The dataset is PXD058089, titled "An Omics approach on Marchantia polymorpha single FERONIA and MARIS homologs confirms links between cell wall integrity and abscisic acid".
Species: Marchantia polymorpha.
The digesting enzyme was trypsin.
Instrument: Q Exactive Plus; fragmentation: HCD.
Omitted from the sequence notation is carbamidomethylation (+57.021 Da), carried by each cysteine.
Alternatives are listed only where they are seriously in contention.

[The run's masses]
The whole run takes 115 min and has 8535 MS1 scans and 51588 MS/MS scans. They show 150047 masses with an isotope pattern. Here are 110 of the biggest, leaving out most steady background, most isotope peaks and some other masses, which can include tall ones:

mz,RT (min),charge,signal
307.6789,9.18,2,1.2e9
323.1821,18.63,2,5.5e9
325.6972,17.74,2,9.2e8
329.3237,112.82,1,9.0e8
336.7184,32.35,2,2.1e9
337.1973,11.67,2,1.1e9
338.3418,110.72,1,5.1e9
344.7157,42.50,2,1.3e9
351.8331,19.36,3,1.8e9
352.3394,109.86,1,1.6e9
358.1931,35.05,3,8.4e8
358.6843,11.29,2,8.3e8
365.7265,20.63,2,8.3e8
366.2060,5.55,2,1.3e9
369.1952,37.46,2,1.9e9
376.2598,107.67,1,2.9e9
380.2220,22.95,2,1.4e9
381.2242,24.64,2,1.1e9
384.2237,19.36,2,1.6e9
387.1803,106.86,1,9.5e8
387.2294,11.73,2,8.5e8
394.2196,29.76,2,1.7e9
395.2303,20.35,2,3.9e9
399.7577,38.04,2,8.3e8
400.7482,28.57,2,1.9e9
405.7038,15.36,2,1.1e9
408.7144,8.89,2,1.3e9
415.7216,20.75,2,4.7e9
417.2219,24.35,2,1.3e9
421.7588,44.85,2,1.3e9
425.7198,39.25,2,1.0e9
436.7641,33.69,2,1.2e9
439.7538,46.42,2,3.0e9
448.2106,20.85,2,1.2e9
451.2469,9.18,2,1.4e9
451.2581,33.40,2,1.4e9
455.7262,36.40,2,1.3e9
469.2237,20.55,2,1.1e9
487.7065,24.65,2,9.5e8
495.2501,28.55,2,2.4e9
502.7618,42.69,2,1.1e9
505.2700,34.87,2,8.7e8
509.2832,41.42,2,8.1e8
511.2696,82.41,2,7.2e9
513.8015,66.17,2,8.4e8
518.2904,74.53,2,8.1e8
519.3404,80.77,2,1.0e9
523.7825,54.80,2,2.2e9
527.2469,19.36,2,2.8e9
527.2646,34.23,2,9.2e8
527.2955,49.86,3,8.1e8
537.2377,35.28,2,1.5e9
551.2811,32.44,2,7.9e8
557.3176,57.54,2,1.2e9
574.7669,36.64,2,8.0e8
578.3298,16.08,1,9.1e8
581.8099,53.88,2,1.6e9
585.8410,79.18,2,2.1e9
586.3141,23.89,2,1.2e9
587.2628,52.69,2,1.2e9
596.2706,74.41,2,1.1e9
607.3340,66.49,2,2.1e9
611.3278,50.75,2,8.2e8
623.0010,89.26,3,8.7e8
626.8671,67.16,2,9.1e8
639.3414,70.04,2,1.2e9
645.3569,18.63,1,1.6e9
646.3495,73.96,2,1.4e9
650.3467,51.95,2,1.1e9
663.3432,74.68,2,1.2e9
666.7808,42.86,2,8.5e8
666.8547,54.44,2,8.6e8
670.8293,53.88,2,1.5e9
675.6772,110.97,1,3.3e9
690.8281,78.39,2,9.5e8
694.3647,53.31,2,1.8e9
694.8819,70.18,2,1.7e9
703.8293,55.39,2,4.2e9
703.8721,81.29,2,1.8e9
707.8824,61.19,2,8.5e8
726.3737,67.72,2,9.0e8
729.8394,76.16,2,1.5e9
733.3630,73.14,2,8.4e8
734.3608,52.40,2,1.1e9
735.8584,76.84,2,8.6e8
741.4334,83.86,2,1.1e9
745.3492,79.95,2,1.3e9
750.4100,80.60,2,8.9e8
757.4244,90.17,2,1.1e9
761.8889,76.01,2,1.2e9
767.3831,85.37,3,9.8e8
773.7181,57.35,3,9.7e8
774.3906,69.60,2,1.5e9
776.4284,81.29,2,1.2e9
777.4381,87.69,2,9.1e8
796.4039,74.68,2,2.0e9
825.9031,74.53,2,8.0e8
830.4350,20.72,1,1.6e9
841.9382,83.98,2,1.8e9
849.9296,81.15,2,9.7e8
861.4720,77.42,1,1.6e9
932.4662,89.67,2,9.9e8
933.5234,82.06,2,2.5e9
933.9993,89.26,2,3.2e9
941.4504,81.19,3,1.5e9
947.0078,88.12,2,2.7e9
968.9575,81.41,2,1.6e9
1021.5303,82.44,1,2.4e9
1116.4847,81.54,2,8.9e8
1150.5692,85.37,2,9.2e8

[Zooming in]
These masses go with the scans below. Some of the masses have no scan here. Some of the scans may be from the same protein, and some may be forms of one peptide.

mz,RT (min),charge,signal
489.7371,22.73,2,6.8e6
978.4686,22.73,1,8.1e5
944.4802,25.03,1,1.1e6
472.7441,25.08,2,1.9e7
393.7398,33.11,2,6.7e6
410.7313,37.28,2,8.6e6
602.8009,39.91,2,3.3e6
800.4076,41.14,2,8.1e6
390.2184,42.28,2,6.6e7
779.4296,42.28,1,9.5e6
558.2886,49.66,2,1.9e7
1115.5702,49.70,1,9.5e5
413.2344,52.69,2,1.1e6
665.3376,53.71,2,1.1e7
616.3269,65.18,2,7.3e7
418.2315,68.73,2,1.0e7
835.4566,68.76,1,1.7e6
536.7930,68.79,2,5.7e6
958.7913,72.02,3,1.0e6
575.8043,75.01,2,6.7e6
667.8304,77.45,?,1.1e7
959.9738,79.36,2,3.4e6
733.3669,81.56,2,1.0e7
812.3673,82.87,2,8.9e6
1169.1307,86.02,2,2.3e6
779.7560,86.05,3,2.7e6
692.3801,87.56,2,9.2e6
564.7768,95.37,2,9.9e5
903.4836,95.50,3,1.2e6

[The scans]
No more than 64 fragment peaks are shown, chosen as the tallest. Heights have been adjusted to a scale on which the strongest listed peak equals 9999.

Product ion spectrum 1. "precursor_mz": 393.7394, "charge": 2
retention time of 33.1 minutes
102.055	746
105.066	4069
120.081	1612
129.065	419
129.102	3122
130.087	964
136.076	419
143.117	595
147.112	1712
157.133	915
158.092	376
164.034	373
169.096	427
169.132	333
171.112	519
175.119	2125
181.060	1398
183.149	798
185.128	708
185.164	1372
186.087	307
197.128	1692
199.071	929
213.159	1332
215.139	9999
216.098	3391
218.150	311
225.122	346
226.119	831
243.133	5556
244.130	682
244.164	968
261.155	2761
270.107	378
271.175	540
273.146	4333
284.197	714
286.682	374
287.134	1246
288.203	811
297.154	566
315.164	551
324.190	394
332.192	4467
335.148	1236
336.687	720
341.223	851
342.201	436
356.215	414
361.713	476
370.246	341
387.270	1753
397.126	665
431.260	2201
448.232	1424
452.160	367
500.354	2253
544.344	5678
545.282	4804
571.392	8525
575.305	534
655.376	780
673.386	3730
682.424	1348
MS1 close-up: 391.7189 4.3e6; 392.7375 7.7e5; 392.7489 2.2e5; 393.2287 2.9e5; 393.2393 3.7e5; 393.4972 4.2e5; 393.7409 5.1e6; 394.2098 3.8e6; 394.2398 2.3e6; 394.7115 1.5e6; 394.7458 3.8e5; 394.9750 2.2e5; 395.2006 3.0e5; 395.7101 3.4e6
Best hit: IELVANK
Match confidence: very strong, 99%
Lower-ranked matches: -
Peak labels: 102.06 (immonium E), 129.10 (y1-H2O), 130.09 (y1-NH3), 147.11 (y1), 215.14 (a2), 225.12 (b2-H2O), 243.13 (b2), 244.13 (y2-NH3), 261.16 (y2), 284.20 (internal LVA), 315.16 (y3-NH3), 324.19 (internal ELV-H2O), 332.19 (y3), 342.20 (internal ELV), 356.22 (b3), 431.26 (y4), 544.34 (y5), 655.38 (y6-H2O), 673.39 (y6)

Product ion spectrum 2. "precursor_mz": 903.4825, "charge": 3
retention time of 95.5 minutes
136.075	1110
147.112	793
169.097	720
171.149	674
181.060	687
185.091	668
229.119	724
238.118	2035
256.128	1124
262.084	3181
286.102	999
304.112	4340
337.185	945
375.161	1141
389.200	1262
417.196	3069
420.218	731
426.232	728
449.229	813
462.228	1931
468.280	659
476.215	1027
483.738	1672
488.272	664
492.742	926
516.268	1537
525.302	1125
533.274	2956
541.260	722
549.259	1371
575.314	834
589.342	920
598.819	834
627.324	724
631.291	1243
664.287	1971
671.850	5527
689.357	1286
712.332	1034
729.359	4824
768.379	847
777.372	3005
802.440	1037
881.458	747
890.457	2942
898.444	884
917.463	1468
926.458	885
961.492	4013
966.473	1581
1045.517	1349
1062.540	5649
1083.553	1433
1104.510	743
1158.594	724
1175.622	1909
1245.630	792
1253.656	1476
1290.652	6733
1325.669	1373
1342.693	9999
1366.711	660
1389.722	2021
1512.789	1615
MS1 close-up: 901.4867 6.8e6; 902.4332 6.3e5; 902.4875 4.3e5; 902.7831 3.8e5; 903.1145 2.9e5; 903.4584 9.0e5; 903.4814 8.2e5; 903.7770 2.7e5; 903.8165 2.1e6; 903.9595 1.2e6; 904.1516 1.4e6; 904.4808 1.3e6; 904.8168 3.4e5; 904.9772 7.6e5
Best hit: NM[+15.9949]ITGPVPASVLGLPSLQDLNLSNNK
Match confidence: very strong, 99%
Lower-ranked matches: -
Peak labels: 147.11 (y1), 238.12 (internal TGP-H2O), 256.13 (internal TGP), 262.08 (b2), 426.23 (internal PSLQ), 462.23 (y4), 468.28 (internal PASVL), 476.22 (b4), 525.30 (internal PASVLG), 541.26 (internal PSLQD), 575.31 (y5), 671.85 (y12^2), 689.36 (y6), 712.33 (b7-NH3), 729.36 (b7), 802.44 (y7), 917.46 (y8), 966.47 (b10-H2O), 1045.52 (y9), 1083.55 (b11), 1158.59 (y10), 1245.63 (y11), 1253.66 (b13), 1325.67 (y12-NH3), 1342.69 (y12), 1512.79 (y14)

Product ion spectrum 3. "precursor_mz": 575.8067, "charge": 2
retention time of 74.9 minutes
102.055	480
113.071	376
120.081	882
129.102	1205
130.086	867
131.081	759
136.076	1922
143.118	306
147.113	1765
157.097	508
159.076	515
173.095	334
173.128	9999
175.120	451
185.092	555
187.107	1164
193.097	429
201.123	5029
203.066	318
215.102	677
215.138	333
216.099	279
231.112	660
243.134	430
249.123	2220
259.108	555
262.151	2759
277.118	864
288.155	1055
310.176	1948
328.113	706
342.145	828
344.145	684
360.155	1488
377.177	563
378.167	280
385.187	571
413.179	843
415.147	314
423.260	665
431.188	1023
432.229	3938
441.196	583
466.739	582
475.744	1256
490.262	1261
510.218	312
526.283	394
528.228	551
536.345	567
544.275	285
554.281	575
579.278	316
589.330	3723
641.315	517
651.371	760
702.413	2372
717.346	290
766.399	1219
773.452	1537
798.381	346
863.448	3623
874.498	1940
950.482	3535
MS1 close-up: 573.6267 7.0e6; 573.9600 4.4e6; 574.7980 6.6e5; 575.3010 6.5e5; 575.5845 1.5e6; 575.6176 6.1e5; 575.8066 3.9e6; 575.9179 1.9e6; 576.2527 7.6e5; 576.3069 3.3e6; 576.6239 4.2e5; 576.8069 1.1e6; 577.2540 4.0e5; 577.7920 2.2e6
Best hit: EFTAIVLDSR
Match confidence: very strong, 99%
Lower-ranked matches: -
Peak labels: 102.06 (a1), 120.08 (immonium F), 175.12 (y1), 249.12 (a2), 259.11 (b2-H2O), 262.15 (y2), 277.12 (b2), 360.16 (b3-H2O), 377.18 (y3), 378.17 (b3), 431.19 (b4-H2O), 490.26 (y4), 544.28 (b5-H2O), 589.33 (y5), 702.41 (y6), 773.45 (y7), 874.50 (y8)
Likely also present: SLSPDDLLYK, 2+, precursor 575.80. Ions: 147.11 (y1), 201.12 (b2), 288.16 (b3), 310.18 (y2), 423.26 (y3), 536.35 (y4), 651.37 (y5), 766.40 (y6), 863.45 (y7), 950.48 (y8)

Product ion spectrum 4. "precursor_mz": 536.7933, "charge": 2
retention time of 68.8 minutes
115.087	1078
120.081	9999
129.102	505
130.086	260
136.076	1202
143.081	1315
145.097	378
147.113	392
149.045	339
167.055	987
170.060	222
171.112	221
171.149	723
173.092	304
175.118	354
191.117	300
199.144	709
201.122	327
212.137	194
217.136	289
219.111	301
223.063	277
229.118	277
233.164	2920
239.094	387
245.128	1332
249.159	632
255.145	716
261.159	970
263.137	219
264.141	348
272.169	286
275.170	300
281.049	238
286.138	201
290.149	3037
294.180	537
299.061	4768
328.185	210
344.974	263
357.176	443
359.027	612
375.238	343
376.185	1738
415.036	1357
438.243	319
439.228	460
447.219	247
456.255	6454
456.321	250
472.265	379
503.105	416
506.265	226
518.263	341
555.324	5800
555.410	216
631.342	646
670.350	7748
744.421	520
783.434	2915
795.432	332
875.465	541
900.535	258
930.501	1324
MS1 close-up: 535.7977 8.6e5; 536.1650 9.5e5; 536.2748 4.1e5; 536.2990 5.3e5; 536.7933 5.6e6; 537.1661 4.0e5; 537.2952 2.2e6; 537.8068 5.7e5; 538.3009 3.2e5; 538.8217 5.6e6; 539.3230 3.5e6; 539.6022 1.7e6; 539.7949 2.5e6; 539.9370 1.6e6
Best hit: AAFIDVPSPR
Match confidence: very strong, 99%
Lower-ranked matches: -
Peak labels: 115.09 (a2), 120.08 (immonium F), 143.08 (b2), 175.12 (y1), 191.12 (internal AF-CO), 201.12 (internal ID-CO), 219.11 (internal AF), 229.12 (internal ID), 233.16 (internal FI-CO), 255.15 (y2-NH3), 261.16 (internal FI), 272.17 (y2), 290.15 (b3), 328.19 (internal IDV), 376.19 (internal FID), 438.24 (y4-H2O), 439.23 (y4-NH3), 456.26 (y4), 518.26 (b5), 555.32 (y5), 670.35 (y6), 783.43 (y7), 930.50 (y8)

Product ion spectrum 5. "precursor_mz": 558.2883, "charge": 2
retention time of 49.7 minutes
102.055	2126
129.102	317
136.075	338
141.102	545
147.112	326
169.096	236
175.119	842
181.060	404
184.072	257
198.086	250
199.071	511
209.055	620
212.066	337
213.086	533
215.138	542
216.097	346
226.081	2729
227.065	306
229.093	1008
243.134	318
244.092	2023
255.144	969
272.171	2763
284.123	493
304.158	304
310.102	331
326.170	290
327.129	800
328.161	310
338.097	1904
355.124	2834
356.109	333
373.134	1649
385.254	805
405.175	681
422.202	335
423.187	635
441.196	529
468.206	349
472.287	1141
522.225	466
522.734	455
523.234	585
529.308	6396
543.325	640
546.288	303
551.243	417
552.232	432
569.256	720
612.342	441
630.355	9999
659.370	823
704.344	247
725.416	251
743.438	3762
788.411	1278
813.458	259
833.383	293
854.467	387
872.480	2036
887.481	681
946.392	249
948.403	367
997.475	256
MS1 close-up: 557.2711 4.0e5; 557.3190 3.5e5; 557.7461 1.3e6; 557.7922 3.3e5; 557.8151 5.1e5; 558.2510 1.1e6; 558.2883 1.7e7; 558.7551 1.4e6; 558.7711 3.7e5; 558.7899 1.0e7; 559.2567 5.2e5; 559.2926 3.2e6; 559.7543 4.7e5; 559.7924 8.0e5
Best hit: ENELTGSIPR
Match confidence: very strong, 99%
Lower-ranked matches: -
Peak labels: 102.06 (a1), 175.12 (y1), 215.14 (internal LT), 216.10 (a2), 226.08 (b2-H2O), 227.07 (b2-NH3), 243.13 (internal EL), 244.09 (b2), 255.14 (y2-NH3), 272.17 (y2), 355.12 (b3-H2O), 356.11 (b3-NH3), 373.13 (b3), 385.25 (y3), 468.21 (b4-H2O), 472.29 (y4), 529.31 (y5), 569.26 (b5-H2O), 612.34 (y6-H2O), 630.36 (y6), 743.44 (y7), 854.47 (y8-H2O), 872.48 (y8)

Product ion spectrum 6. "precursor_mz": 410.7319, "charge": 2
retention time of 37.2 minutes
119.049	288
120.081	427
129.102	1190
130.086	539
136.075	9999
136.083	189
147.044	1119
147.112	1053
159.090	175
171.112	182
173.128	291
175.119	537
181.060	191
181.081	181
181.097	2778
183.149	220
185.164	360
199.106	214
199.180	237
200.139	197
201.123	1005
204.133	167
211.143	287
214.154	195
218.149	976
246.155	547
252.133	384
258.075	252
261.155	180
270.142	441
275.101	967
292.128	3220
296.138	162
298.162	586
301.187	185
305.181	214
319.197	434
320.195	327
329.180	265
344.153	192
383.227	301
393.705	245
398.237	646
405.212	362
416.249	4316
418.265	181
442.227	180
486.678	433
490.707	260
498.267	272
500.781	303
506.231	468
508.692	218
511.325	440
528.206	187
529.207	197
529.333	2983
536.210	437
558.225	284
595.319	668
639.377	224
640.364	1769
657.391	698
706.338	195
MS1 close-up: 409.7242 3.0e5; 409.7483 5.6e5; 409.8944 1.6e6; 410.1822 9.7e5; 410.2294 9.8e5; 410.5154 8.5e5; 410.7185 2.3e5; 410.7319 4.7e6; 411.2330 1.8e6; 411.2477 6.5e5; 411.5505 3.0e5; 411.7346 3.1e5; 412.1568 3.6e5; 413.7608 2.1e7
Best hit: YQIPTAK
Match confidence: very strong, 99%
Lower-ranked matches: -
Peak labels: 129.10 (y1-H2O), 130.09 (y1-NH3), 136.08 (immonium Y), 147.11 (y1), 171.11 (internal PT-CO), 181.10 (internal PT-H2O), 183.15 (internal IP-CO), 199.11 (internal PT), 200.14 (y2-H2O), 201.12 (y2-NH3), 211.14 (internal IP), 218.15 (y2), 252.13 (internal PTA-H2O), 270.14 (internal PTA), 275.10 (b2-NH3), 292.13 (b2), 301.19 (y3-H2O), 319.20 (y3), 320.20 (y6-H2O^2), 383.23 (internal IPTA), 398.24 (y4-H2O), 405.21 (b3), 416.25 (y4), 511.33 (y5-H2O), 529.33 (y5), 639.38 (y6-H2O), 640.36 (y6-NH3), 657.39 (y6)

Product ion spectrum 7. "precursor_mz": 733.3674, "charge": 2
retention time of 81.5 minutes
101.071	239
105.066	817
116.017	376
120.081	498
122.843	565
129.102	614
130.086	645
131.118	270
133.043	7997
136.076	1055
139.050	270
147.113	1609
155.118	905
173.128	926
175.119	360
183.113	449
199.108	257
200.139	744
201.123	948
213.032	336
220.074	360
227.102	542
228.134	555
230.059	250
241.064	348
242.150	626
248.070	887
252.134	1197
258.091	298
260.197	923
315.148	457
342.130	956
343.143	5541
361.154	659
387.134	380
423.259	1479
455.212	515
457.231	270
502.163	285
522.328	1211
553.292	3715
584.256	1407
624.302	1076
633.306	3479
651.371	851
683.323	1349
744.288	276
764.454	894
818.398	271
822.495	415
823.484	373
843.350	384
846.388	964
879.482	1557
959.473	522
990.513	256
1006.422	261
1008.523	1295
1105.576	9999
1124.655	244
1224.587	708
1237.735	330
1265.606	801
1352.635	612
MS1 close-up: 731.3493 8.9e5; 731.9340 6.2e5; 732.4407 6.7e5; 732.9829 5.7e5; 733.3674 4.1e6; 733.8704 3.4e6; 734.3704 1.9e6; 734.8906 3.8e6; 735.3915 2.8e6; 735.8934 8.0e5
Best hit: LSCPEDLEVYLK
Match confidence: very strong, 99%
Lower-ranked matches: -
Peak labels: 129.10 (y1-H2O), 130.09 (y1-NH3), 133.04 (immonium C(cam)), 136.08 (immonium Y), 147.11 (y1), 173.13 (a2), 183.11 (b2-H2O), 199.11 (internal PE-CO), 201.12 (b2), 220.07 (internal SC-CO), 227.10 (internal PE), 230.06 (internal SC-H2O), 248.07 (internal SC), 258.09 (internal CP), 260.20 (y2), 342.13 (internal PED), 343.14 (b3-H2O), 361.15 (b3), 387.13 (internal CPE), 423.26 (y3), 455.21 (internal PEDL), 457.23 (internal DLEV), 502.16 (internal CPED), 522.33 (y4), 553.29 (y9^2), 584.26 (internal PEDLE), 624.30 (y10-H2O^2), 633.31 (y10^2), 651.37 (y5), 683.32 (internal PEDLEV), 764.45 (y6), 879.48 (y7), 990.51 (y8-H2O), 1008.52 (y8), 1105.58 (y9), 1265.61 (y10), 1352.64 (y11)

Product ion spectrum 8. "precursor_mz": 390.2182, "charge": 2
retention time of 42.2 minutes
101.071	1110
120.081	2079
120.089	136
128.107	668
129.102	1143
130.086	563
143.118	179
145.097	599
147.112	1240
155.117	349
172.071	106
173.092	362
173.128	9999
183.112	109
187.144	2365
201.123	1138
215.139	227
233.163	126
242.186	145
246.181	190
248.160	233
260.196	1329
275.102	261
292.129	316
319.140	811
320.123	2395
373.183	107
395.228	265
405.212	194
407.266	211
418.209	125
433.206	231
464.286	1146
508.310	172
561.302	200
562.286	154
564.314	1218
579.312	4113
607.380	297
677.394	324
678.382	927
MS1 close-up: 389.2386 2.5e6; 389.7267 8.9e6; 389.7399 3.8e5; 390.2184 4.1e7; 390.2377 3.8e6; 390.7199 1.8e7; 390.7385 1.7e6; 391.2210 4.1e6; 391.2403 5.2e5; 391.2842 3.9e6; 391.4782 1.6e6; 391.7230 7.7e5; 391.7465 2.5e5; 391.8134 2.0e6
Best hit: TVDGFIK
Match confidence: very strong, 99%
Lower-ranked matches: -
Peak labels: 120.08 (immonium F), 129.10 (y1-H2O), 130.09 (y1-NH3), 147.11 (y1), 173.13 (a2), 183.11 (b2-H2O), 201.12 (b2), 242.19 (y2-H2O), 260.20 (y2), 320.12 (internal DGF), 407.27 (y3), 433.21 (internal DGFI), 464.29 (y4), 561.30 (y5-H2O), 562.29 (y5-NH3), 579.31 (y5), 678.38 (y6)

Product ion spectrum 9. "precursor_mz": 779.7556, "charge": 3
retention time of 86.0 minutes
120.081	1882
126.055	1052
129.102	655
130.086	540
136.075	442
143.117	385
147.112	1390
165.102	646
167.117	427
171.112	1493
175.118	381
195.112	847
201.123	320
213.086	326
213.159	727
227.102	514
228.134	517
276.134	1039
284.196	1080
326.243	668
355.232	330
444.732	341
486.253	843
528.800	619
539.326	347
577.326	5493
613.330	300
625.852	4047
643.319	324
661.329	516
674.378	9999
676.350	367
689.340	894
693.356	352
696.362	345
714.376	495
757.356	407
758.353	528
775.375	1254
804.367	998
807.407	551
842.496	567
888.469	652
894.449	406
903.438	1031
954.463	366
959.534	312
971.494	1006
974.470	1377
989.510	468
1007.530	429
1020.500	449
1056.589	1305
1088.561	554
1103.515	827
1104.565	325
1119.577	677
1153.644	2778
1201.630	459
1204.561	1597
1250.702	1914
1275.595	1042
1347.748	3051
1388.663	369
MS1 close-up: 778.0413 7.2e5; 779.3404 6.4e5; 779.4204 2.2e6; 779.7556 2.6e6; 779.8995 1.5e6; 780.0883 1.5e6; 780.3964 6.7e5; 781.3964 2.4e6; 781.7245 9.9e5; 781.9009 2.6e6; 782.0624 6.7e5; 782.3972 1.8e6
Best hit: FQGGTGINLTPPPPALVSEEAIK via the M+1 peak
Match confidence: very strong, 99%
Lower-ranked matches: -
Peak labels: 120.08 (immonium F), 129.10 (y1-H2O), 130.09 (y1-NH3), 143.12 (internal GI-CO), 147.11 (y1), 167.12 (internal PP-CO), 171.11 (internal GI), 195.11 (internal PP), 213.16 (internal LV), 228.13 (internal IN), 276.13 (b2), 284.20 (internal ALV), 528.80 (y10^2), 577.33 (y11^2), 625.85 (y12^2), 643.32 (b7-H2O), 661.33 (b7), 674.38 (y13^2), 676.35 (y6), 757.36 (b8-H2O), 758.35 (b8-H2O 13C), 775.38 (b8), 959.53 (y9), 971.49 (b10-H2O), 989.51 (b10), 1056.59 (y10), 1153.64 (y11), 1250.70 (y12), 1347.75 (y13)

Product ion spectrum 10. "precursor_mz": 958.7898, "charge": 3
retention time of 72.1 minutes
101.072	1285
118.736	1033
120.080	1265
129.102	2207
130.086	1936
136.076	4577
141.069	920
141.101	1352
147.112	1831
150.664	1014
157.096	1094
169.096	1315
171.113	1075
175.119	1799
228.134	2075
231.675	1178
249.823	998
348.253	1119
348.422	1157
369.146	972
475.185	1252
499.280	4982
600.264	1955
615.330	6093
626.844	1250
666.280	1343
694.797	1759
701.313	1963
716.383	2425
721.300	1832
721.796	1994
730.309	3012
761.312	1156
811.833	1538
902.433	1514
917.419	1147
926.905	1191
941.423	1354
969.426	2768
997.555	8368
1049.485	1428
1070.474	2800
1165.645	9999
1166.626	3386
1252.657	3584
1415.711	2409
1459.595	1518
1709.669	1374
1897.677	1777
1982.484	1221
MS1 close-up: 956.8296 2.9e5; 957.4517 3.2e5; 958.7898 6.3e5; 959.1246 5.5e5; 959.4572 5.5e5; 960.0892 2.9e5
Best hit: RVGDGDTGPNTGGM[+15.9949]GAYSPAPALTPELEK
Match confidence: strong, 90%
Lower-ranked matches: -
Peak labels: 120.08 (b2-NH3^2), 129.10 (y1-H2O), 130.09 (y1-NH3), 136.08 (immonium Y), 141.10 (internal PA-CO), 147.11 (y1), 157.10 (internal VG), 169.10 (internal PA), 499.28 (y9^2), 600.26 (b6), 615.33 (y5), 626.84 (y12^2), 666.28 (b14^2), 694.80 (b15^2), 701.31 (b7), 716.38 (y6), 721.30 (b16-H2O^2), 721.80 (b16-NH3^2), 730.31 (b16^2), 811.83 (b17^2), 969.43 (b10), 997.56 (y9), 1070.47 (b11), 1165.65 (y11), 1252.66 (y12), 1415.71 (y13), 1459.60 (b16)

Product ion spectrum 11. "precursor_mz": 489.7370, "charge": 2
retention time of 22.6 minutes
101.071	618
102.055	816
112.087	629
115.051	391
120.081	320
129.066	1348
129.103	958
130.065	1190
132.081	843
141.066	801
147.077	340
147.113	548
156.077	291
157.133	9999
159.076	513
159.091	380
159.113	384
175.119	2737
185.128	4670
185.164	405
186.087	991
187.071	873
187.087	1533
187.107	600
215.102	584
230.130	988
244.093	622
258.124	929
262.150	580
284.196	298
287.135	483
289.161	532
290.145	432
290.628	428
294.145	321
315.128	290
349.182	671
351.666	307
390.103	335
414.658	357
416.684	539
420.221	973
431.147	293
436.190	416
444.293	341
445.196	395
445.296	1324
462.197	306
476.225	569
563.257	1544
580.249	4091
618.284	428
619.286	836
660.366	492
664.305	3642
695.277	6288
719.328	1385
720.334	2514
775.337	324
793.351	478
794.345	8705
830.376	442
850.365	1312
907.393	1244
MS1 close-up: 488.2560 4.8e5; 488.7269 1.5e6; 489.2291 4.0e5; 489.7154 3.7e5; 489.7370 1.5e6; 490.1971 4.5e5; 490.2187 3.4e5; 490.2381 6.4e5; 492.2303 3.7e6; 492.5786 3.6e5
Best hit: AIVDCASSR
Match confidence: very strong, 99%
Lower-ranked matches: -
Peak labels: 112.09 (immonium R-NH3), 141.07 (internal AS-H2O), 157.13 (a2), 159.08 (internal AS), 175.12 (y1), 185.13 (b2), 187.11 (internal VD-CO), 215.10 (internal VD), 262.15 (y2), 284.20 (b3), 290.63 (y5^2), 349.18 (y3), 420.22 (y4), 580.25 (y5), 695.28 (y6), 794.35 (y7)

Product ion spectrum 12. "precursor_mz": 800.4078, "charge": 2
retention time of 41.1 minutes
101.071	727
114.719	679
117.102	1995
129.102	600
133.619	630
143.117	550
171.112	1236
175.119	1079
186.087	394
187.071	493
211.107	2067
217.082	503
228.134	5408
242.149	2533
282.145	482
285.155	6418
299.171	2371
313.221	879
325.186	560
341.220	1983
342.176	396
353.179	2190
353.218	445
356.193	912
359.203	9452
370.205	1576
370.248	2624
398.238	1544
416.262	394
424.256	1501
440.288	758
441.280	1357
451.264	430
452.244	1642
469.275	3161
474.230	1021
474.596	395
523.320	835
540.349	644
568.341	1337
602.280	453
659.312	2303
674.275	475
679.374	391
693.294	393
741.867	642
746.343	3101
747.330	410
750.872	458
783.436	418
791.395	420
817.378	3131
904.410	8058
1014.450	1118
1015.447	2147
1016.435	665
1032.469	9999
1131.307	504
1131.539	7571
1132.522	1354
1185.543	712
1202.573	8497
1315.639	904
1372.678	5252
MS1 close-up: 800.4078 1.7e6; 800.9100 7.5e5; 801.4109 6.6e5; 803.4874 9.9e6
Best hit: VQGLAVQSASGQDPSR
Match confidence: very strong, 99%
Lower-ranked matches: -
Peak labels: 101.07 (immonium Q), 143.12 (internal GL-CO), 171.11 (internal GL), 175.12 (y1), 186.09 (internal QG), 211.11 (b2-NH3), 228.13 (b2), 242.15 (internal GLA), 285.16 (b3), 299.17 (internal QGL), 341.22 (internal GLAV), 342.18 (y3-NH3), 359.20 (y3), 370.21 (internal QGLA), 398.24 (b4), 441.28 (a5), 451.26 (b5-H2O), 469.28 (b5), 474.23 (y4), 540.35 (a6), 568.34 (b6), 659.31 (y6), 679.37 (b7-NH3), 741.87 (y15-H2O^2), 746.34 (y7), 750.87 (y15^2), 783.44 (b8), 791.40 (parent-H2O^2), 817.38 (y8), 904.41 (y9), 1014.45 (y10-H2O), 1015.45 (y10-NH3), 1032.47 (y10), 1131.54 (y11), 1185.54 (y12-NH3), 1202.57 (y12), 1372.68 (y14)

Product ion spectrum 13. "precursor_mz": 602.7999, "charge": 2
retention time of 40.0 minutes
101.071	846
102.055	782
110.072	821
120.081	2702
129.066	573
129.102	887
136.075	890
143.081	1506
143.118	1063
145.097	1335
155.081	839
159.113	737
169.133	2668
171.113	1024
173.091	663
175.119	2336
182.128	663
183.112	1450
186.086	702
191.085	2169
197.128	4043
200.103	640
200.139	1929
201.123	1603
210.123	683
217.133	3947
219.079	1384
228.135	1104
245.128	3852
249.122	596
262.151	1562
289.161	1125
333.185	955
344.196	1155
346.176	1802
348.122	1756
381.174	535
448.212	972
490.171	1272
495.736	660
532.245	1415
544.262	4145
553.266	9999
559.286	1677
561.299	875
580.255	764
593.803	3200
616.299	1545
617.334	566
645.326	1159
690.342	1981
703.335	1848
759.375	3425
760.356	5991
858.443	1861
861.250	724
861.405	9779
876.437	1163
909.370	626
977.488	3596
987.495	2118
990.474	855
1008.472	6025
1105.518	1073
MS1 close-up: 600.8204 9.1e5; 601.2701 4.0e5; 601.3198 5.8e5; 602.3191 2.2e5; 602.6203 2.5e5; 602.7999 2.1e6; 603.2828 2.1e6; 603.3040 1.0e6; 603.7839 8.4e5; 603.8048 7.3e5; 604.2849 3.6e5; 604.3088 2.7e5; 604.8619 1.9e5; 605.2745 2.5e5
Best hit: VPFTGSGPEASR
Match confidence: very strong, 99%
Lower-ranked matches: -
Peak labels: 102.06 (immonium E), 120.08 (immonium F), 155.08 (internal GP), 169.13 (a2), 175.12 (y1), 197.13 (b2), 217.13 (internal PF-CO), 245.13 (internal PF), 249.12 (internal FT), 262.15 (y2), 333.19 (y3), 344.20 (b3), 346.18 (internal PFT), 495.74 (y10-H2O^2), 544.26 (y11-H2O^2), 553.27 (y11^2), 559.29 (y5), 616.30 (y6), 703.34 (y7), 760.36 (y8), 861.41 (y9), 1008.47 (y10), 1105.52 (y11)
Likely also present: SMEVNINNER, 2+, precursor 603.28. Ions: 219.08 (b2), 348.12 (b3), 532.25 (y4), 645.33 (y5), 759.38 (y6), 858.44 (y7)

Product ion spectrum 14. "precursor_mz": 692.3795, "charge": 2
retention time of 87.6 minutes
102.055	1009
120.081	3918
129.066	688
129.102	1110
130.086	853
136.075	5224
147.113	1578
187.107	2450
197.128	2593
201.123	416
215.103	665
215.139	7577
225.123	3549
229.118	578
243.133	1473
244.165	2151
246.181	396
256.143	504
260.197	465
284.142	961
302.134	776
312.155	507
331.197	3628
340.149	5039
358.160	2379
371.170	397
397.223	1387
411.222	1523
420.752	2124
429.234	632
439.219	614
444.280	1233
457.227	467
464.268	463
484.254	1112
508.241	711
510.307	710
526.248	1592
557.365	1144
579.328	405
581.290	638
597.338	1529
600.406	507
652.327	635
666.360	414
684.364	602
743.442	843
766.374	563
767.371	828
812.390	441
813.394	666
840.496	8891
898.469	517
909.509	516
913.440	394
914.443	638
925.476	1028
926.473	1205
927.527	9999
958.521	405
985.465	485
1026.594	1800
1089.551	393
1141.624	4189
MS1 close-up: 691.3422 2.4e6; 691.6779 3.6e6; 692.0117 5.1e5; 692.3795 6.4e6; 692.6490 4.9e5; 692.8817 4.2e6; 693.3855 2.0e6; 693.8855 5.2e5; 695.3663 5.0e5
Best hit: ELDVSPWLLSPK
Match confidence: very strong, 99%
Lower-ranked matches: -
Peak labels: 102.06 (a1), 129.10 (y1-H2O), 130.09 (y1-NH3), 147.11 (y1), 187.11 (internal VS), 201.12 (internal LS), 215.10 (internal DV), 215.14 (a2), 225.12 (b2-H2O), 229.12 (internal LD), 243.13 (b2), 244.17 (y2), 302.13 (internal DVS), 331.20 (y3), 340.15 (b3-H2O), 358.16 (b3), 371.17 (internal SPW), 397.22 (internal PWL), 420.75 (y7^2), 429.23 (a4), 439.22 (b4-H2O), 444.28 (y4), 457.23 (b4), 464.27 (y8^2), 484.25 (internal SPWL), 510.31 (internal PWLL), 526.25 (b5-H2O), 557.37 (y5), 597.34 (internal PWLLS), 743.44 (y6), 840.50 (y7), 909.51 (y8-H2O), 927.53 (y8), 1026.59 (y9), 1141.62 (y10)

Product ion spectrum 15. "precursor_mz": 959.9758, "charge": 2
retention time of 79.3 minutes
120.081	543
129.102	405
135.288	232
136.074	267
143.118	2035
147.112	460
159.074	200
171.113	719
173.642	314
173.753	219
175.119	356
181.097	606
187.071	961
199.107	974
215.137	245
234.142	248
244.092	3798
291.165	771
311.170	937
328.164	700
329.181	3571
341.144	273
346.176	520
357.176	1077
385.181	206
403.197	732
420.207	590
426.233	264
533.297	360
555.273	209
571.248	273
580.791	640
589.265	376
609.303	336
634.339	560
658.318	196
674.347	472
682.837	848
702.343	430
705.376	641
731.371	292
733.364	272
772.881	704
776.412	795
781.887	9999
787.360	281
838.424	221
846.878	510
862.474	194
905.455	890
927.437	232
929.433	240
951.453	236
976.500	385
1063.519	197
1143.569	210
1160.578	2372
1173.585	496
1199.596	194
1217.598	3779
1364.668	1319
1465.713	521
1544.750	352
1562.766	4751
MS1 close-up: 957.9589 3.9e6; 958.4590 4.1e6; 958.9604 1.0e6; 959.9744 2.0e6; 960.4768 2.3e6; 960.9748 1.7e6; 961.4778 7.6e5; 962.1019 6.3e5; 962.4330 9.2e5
Best hit: GEGIPTFGPSAEAATLEGSK
Match confidence: very strong, 99%
Lower-ranked matches: -
Peak labels: 120.08 (immonium F), 129.10 (y1-H2O), 143.12 (internal GI-CO), 147.11 (y1), 159.07 (a2), 171.11 (internal GI), 181.10 (internal PT-H2O), 187.07 (b2), 199.11 (internal PT), 215.14 (internal TL), 234.14 (y2), 244.09 (b3), 291.17 (y3), 328.16 (internal PTF-H2O), 329.18 (a4), 346.18 (internal PTF), 357.18 (b4), 403.20 (internal PTFG), 420.21 (y4), 533.30 (y5), 555.27 (b6), 580.79 (y12^2), 609.30 (y13^2), 634.34 (y6), 674.35 (a7), 682.84 (y14^2), 702.34 (b7), 705.38 (y7), 733.36 (y15^2), 772.88 (y16-H2O^2), 776.41 (y8), 781.89 (y16^2), 838.42 (y17^2), 905.46 (y9), 951.45 (parent-NH3^2), 976.50 (y10), 1063.52 (y11), 1160.58 (y12), 1199.60 (y13-H2O), 1217.60 (y13), 1364.67 (y14), 1465.71 (y15), 1544.75 (y16-H2O), 1562.77 (y16)

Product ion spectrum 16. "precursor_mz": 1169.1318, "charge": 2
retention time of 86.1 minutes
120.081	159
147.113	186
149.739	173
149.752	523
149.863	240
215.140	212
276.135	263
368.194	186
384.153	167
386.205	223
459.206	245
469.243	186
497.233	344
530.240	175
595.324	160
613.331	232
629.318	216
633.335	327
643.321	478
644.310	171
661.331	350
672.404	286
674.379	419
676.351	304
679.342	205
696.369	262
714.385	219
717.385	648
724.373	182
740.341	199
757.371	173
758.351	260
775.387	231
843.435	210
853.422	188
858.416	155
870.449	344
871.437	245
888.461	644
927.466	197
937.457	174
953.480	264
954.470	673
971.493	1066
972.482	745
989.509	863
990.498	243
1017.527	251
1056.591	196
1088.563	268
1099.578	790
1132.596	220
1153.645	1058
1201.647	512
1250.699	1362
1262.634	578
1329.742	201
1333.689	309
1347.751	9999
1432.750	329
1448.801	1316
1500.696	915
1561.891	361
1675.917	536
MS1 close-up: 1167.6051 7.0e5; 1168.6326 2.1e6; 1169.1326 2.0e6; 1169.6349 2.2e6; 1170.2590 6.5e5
Best hit: FQGGTGINLTPPPPALVSEEAIK via the M+1 peak
Match confidence: strong, 90%
Lower-ranked matches: -
Peak labels: 120.08 (immonium F), 147.11 (y1), 215.14 (internal LT), 276.14 (b2), 386.21 (internal TGIN), 530.24 (b6-H2O), 633.34 (a7), 643.32 (b7-H2O), 644.31 (b7-NH3), 661.33 (b7), 674.38 (y13^2), 676.35 (y6), 757.37 (b8-H2O), 758.35 (b8-NH3), 870.45 (b9-H2O), 871.44 (b9-NH3), 888.46 (b9), 971.49 (b10-H2O), 972.48 (b10-NH3), 989.51 (b10), 1056.59 (y10), 1153.65 (y11), 1250.70 (y12), 1329.74 (y13-H2O), 1347.75 (y13), 1448.80 (y14), 1561.89 (y15), 1675.92 (y16)

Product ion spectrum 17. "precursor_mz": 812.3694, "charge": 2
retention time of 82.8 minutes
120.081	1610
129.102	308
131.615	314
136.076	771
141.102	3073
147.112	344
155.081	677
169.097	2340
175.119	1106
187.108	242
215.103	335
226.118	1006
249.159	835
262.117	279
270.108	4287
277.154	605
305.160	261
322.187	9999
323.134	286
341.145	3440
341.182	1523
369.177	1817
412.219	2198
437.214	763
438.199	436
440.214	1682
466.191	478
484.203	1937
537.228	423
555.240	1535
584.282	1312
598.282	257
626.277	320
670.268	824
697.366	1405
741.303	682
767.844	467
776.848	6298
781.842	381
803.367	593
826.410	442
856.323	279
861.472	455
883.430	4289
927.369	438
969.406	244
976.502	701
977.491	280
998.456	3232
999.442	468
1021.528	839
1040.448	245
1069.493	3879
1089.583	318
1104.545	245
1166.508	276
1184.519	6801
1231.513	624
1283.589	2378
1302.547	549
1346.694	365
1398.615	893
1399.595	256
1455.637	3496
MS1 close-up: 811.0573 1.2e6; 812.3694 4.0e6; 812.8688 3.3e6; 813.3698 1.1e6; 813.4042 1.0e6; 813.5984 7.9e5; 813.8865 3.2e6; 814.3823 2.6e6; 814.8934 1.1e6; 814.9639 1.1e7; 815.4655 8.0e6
Best hit: APGDVDADGEIFDFR
Match confidence: very strong, 99%
Lower-ranked matches: -
Peak labels: 120.08 (immonium F), 141.10 (a2), 155.08 (internal PG), 169.10 (b2), 175.12 (y1), 187.11 (internal DV-CO), 215.10 (internal DV), 226.12 (b3), 270.11 (internal PGD), 305.16 (y2-NH3), 322.19 (y2), 323.13 (b4-H2O), 341.15 (b4), 369.18 (internal PGDV), 412.22 (a5), 437.21 (y3), 440.21 (b5), 484.20 (internal PGDVD), 537.23 (b6-H2O), 555.24 (b6), 584.28 (y4), 598.28 (a7), 626.28 (b7), 697.37 (y5), 741.30 (b8), 767.84 (y14-H2O^2), 776.85 (y14^2), 803.37 (parent-H2O^2), 826.41 (y6), 883.43 (y7), 927.37 (b10), 998.46 (y8), 1040.45 (b11), 1069.49 (y9), 1166.51 (y10-H2O), 1184.52 (y10), 1283.59 (y11), 1302.55 (b13), 1398.62 (y12), 1455.64 (y13)

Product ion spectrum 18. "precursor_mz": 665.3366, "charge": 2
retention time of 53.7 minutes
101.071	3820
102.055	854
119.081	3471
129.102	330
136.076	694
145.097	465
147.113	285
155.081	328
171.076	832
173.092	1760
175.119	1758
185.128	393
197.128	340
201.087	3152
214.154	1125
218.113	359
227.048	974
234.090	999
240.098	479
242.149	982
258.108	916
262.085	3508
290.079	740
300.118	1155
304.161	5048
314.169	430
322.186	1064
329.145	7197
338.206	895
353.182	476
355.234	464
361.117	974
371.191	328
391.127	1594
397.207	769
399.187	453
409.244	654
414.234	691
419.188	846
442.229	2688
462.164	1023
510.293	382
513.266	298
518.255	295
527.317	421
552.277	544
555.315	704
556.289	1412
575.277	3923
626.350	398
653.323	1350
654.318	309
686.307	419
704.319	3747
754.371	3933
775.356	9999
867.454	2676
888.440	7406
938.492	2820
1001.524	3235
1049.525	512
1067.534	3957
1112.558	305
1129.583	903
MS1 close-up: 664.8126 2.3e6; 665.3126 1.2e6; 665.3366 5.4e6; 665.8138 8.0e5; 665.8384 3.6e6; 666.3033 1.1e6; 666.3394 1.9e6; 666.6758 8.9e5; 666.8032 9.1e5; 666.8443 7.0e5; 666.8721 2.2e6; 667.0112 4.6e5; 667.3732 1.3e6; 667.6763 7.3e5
Best hit: AEQLLAEGVDER
Match confidence: very strong, 99%
Lower-ranked matches: -
Peak labels: 101.07 (immonium Q), 102.06 (immonium E), 173.09 (a2), 175.12 (y1), 185.13 (internal LA), 201.09 (b2), 214.15 (internal QL-CO), 240.10 (internal EQ-H2O), 242.15 (internal QL), 258.11 (internal EQ), 304.16 (y2), 314.17 (internal LAE), 329.15 (b3), 353.18 (internal EQL-H2O), 355.23 (internal QLL), 371.19 (internal EQL), 414.23 (a4), 419.19 (y3), 442.23 (b4), 518.26 (y4), 527.32 (a5), 555.32 (b5), 556.29 (y10-H2O^2), 575.28 (y5), 626.35 (b6), 686.31 (y6-H2O), 704.32 (y6), 775.36 (y7), 888.44 (y8), 1001.52 (y9), 1112.56 (y10-NH3), 1129.58 (y10)

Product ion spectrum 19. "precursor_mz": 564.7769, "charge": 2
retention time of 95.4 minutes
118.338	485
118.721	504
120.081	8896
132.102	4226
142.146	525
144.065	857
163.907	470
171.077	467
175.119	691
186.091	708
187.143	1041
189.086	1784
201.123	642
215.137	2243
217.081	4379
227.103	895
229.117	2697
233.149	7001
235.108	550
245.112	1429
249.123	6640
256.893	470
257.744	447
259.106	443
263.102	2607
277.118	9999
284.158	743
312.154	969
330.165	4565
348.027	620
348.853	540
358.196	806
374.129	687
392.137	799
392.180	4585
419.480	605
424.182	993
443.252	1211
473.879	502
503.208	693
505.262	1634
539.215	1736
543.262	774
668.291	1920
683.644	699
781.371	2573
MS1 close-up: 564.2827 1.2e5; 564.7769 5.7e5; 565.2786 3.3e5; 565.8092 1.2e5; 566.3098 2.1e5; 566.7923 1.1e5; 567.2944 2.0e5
Best hit: no peptide assigned

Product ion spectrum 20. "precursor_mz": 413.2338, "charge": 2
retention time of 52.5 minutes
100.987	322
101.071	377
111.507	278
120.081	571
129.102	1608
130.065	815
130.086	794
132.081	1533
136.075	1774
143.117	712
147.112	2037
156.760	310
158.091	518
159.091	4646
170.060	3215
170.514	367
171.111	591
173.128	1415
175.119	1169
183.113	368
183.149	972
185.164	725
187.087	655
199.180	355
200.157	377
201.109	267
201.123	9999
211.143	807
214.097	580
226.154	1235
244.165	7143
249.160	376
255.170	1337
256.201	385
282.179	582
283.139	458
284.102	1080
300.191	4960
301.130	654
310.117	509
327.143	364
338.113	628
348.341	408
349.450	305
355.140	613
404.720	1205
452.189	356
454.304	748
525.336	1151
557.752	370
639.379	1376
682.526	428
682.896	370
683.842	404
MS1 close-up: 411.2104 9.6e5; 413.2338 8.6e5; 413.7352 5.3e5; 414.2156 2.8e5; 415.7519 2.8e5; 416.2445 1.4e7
Best hit: WNAPIPK
Match confidence: very strong, 99%
Lower-ranked matches: -
Peak labels: 129.10 (y1-H2O), 130.09 (y1-NH3), 147.11 (y1), 159.09 (immonium W), 226.15 (y2-H2O), 244.17 (y2), 282.18 (internal API), 283.14 (internal NAP), 284.10 (b2-NH3), 301.13 (b2), 355.14 (b3-NH3), 404.72 (parent-NH3^2), 452.19 (b4-NH3), 454.30 (y4), 525.34 (y5), 639.38 (y6)

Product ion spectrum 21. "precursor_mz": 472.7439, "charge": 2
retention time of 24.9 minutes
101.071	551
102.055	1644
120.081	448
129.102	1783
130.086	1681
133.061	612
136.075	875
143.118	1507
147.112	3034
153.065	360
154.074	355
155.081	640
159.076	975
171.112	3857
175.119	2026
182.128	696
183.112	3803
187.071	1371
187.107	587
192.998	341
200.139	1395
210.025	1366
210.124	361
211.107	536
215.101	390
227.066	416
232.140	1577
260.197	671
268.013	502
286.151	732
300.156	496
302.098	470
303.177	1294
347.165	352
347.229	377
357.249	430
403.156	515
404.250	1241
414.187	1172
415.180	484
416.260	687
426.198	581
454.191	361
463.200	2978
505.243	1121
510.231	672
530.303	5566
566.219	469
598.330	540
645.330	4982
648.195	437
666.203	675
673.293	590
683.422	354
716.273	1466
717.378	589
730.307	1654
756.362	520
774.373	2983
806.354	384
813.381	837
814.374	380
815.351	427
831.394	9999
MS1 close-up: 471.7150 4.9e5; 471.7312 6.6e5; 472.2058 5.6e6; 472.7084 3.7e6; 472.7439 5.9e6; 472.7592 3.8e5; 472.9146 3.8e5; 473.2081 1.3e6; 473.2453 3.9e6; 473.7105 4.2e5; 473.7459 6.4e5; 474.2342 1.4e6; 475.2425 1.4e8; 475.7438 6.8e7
Best hit: LGEDGGIQR
Match confidence: very strong, 99%
Lower-ranked matches: -
Peak labels: 101.07 (immonium Q), 102.06 (immonium E), 143.12 (a2), 159.08 (internal GE-CO), 171.11 (b2), 175.12 (y1), 187.07 (internal GE), 286.15 (y2-NH3), 300.16 (b3), 302.10 (internal GED), 303.18 (y2), 415.18 (b4), 416.26 (y3), 454.19 (b5-H2O), 530.30 (y5), 645.33 (y6), 756.36 (y7-H2O), 774.37 (y7), 813.38 (y8-H2O), 814.37 (y8-NH3), 831.39 (y8)

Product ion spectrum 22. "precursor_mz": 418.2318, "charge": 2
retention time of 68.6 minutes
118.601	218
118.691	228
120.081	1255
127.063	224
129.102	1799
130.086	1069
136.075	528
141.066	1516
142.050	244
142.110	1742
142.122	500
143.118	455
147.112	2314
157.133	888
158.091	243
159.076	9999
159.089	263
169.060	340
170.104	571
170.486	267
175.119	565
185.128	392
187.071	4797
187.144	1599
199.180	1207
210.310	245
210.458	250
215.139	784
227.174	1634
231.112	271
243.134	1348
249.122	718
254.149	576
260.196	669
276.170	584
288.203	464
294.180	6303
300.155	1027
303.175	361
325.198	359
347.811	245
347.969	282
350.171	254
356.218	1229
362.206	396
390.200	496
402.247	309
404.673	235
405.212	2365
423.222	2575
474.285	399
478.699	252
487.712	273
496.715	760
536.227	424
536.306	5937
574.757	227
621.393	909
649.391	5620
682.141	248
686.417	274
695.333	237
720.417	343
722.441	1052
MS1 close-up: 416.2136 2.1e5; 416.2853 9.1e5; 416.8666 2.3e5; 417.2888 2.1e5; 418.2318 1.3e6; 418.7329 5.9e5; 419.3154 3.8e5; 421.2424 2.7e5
Best hit: DALLEFK
Match confidence: very strong, 99%
Lower-ranked matches: -
Peak labels: 120.08 (immonium F), 129.10 (y1-H2O), 130.09 (y1-NH3), 147.11 (y1), 157.13 (internal AL-CO), 159.08 (a2), 169.06 (b2-H2O), 185.13 (internal AL), 187.07 (b2), 199.18 (internal LL-CO), 215.14 (internal LE-CO), 227.17 (internal LL), 243.13 (internal LE), 276.17 (y2-H2O), 294.18 (y2), 300.16 (b3), 325.20 (y5^2), 356.22 (internal LLE), 390.20 (internal LEF), 405.21 (y3-H2O), 423.22 (y3), 536.31 (y4), 649.39 (y5)

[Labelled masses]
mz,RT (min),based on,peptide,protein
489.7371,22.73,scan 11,AIVDCASSR,ATP-grasp domain-containing protein (A0AAF6BK97)
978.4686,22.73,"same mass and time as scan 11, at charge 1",AIVDCASSR,ATP-grasp domain-containing protein (A0AAF6BK97)
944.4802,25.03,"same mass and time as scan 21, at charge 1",LGEDGGIQR,ATP-grasp domain-containing protein (A0AAF6BK97)
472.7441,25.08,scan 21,LGEDGGIQR,ATP-grasp domain-containing protein (A0AAF6BK97)
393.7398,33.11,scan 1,IELVANK,ATP-grasp domain-containing protein (A0AAF6BK97)
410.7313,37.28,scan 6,YQIPTAK,phosphoribosylamine--glycine ligase (A0A176WI71)
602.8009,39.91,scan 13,VPFTGSGPEASR,ATP-grasp domain-containing protein (A0AAF6BK97)
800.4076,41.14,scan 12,VQGLAVQSASGQDPSR,Leucine-rich repeat-containing N-terminal plant-type domain-containing protein (A0A176VWY2)
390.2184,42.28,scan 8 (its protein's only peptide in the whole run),TVDGFIK,Uncharacterized protein (A0A176WQ93) (rests on one peptide)
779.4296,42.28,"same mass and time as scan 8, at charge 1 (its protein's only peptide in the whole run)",TVDGFIK,Uncharacterized protein (A0A176WQ93) (rests on one peptide)
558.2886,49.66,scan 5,ENELTGSIPR,Leucine-rich repeat-containing N-terminal plant-type domain-containing protein (A0A176VWY2)
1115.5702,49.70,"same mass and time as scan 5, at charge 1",ENELTGSIPR,Leucine-rich repeat-containing N-terminal plant-type domain-containing protein (A0A176VWY2)
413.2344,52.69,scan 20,WNAPIPK,Leucine-rich repeat-containing N-terminal plant-type domain-containing protein (A0A176VWY2)
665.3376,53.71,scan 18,AEQLLAEGVDER,ATP-grasp domain-containing protein (A0AAF6BK97)
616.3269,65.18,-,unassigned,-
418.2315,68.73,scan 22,DALLEFK,Leucine-rich repeat-containing N-terminal plant-type domain-containing protein (A0A176VWY2)
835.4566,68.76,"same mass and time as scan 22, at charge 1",DALLEFK,Leucine-rich repeat-containing N-terminal plant-type domain-containing protein (A0A176VWY2)
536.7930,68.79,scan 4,AAFIDVPSPR,Leucine-rich repeat-containing N-terminal plant-type domain-containing protein (A0A176VWY2)
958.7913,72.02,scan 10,RVGDGDTGPNTGGM[+15.9949]GAYSPAPALTPELEK,phosphoribosylamine--glycine ligase (A0A176WI71)
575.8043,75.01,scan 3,EFTAIVLDSR,ATP-grasp domain-containing protein (A0AAF6BK97)
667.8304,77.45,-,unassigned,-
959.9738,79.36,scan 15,GEGIPTFGPSAEAATLEGSK,phosphoribosylamine--glycine ligase (A0A176WI71)
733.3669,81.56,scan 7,LSCPEDLEVYLK,ATP-grasp domain-containing protein (A0AAF6BK97)
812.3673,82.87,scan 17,APGDVDADGEIFDFR,ATP-grasp domain-containing protein (A0AAF6BK97)
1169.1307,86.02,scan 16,FQGGTGINLTPPPPALVSEEAIK via the M+1 peak,ATP-grasp domain-containing protein (A0AAF6BK97)
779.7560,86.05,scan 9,FQGGTGINLTPPPPALVSEEAIK via the M+1 peak,ATP-grasp domain-containing protein (A0AAF6BK97)
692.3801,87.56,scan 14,ELDVSPWLLSPK,ATP-grasp domain-containing protein (A0AAF6BK97)
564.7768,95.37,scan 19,unassigned,-
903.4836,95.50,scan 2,NM[+15.9949]ITGPVPASVLGLPSLQDLNLSNNK,Leucine-rich repeat-containing N-terminal plant-type domain-containing protein (A0A176VWY2)

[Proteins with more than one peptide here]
- Scans 1, 3, 7, 9, 11, 13, 14, 16, 17, 18 and 21: 10 peptides of ATP-grasp domain-containing protein (Mp_5g20000, A0AAF6BK97). These scans cover residues 195-203, 298-309, 321-330, 349-363, 474-482, 543-554, 668-679, 764-775, 879-901 and 907-913 of its 984 residues.
- Scans 2, 4, 5, 12, 20 and 22: 6 peptides of Leucine-rich repeat-containing N-terminal plant-type domain-containing protein (AXG93_3776s1040, A0A176VWY2). These scans cover residues 30-46, 75-90, 124-130, 313-322 and 459-484 of its 595 residues.
- Scans 6, 10 and 15: 3 peptides of phosphoribosylamine--glycine ligase (AXG93_2190s1010, A0A176WI71). These scans cover residues 185-204, 214-220 and 316-344 of its 804 residues.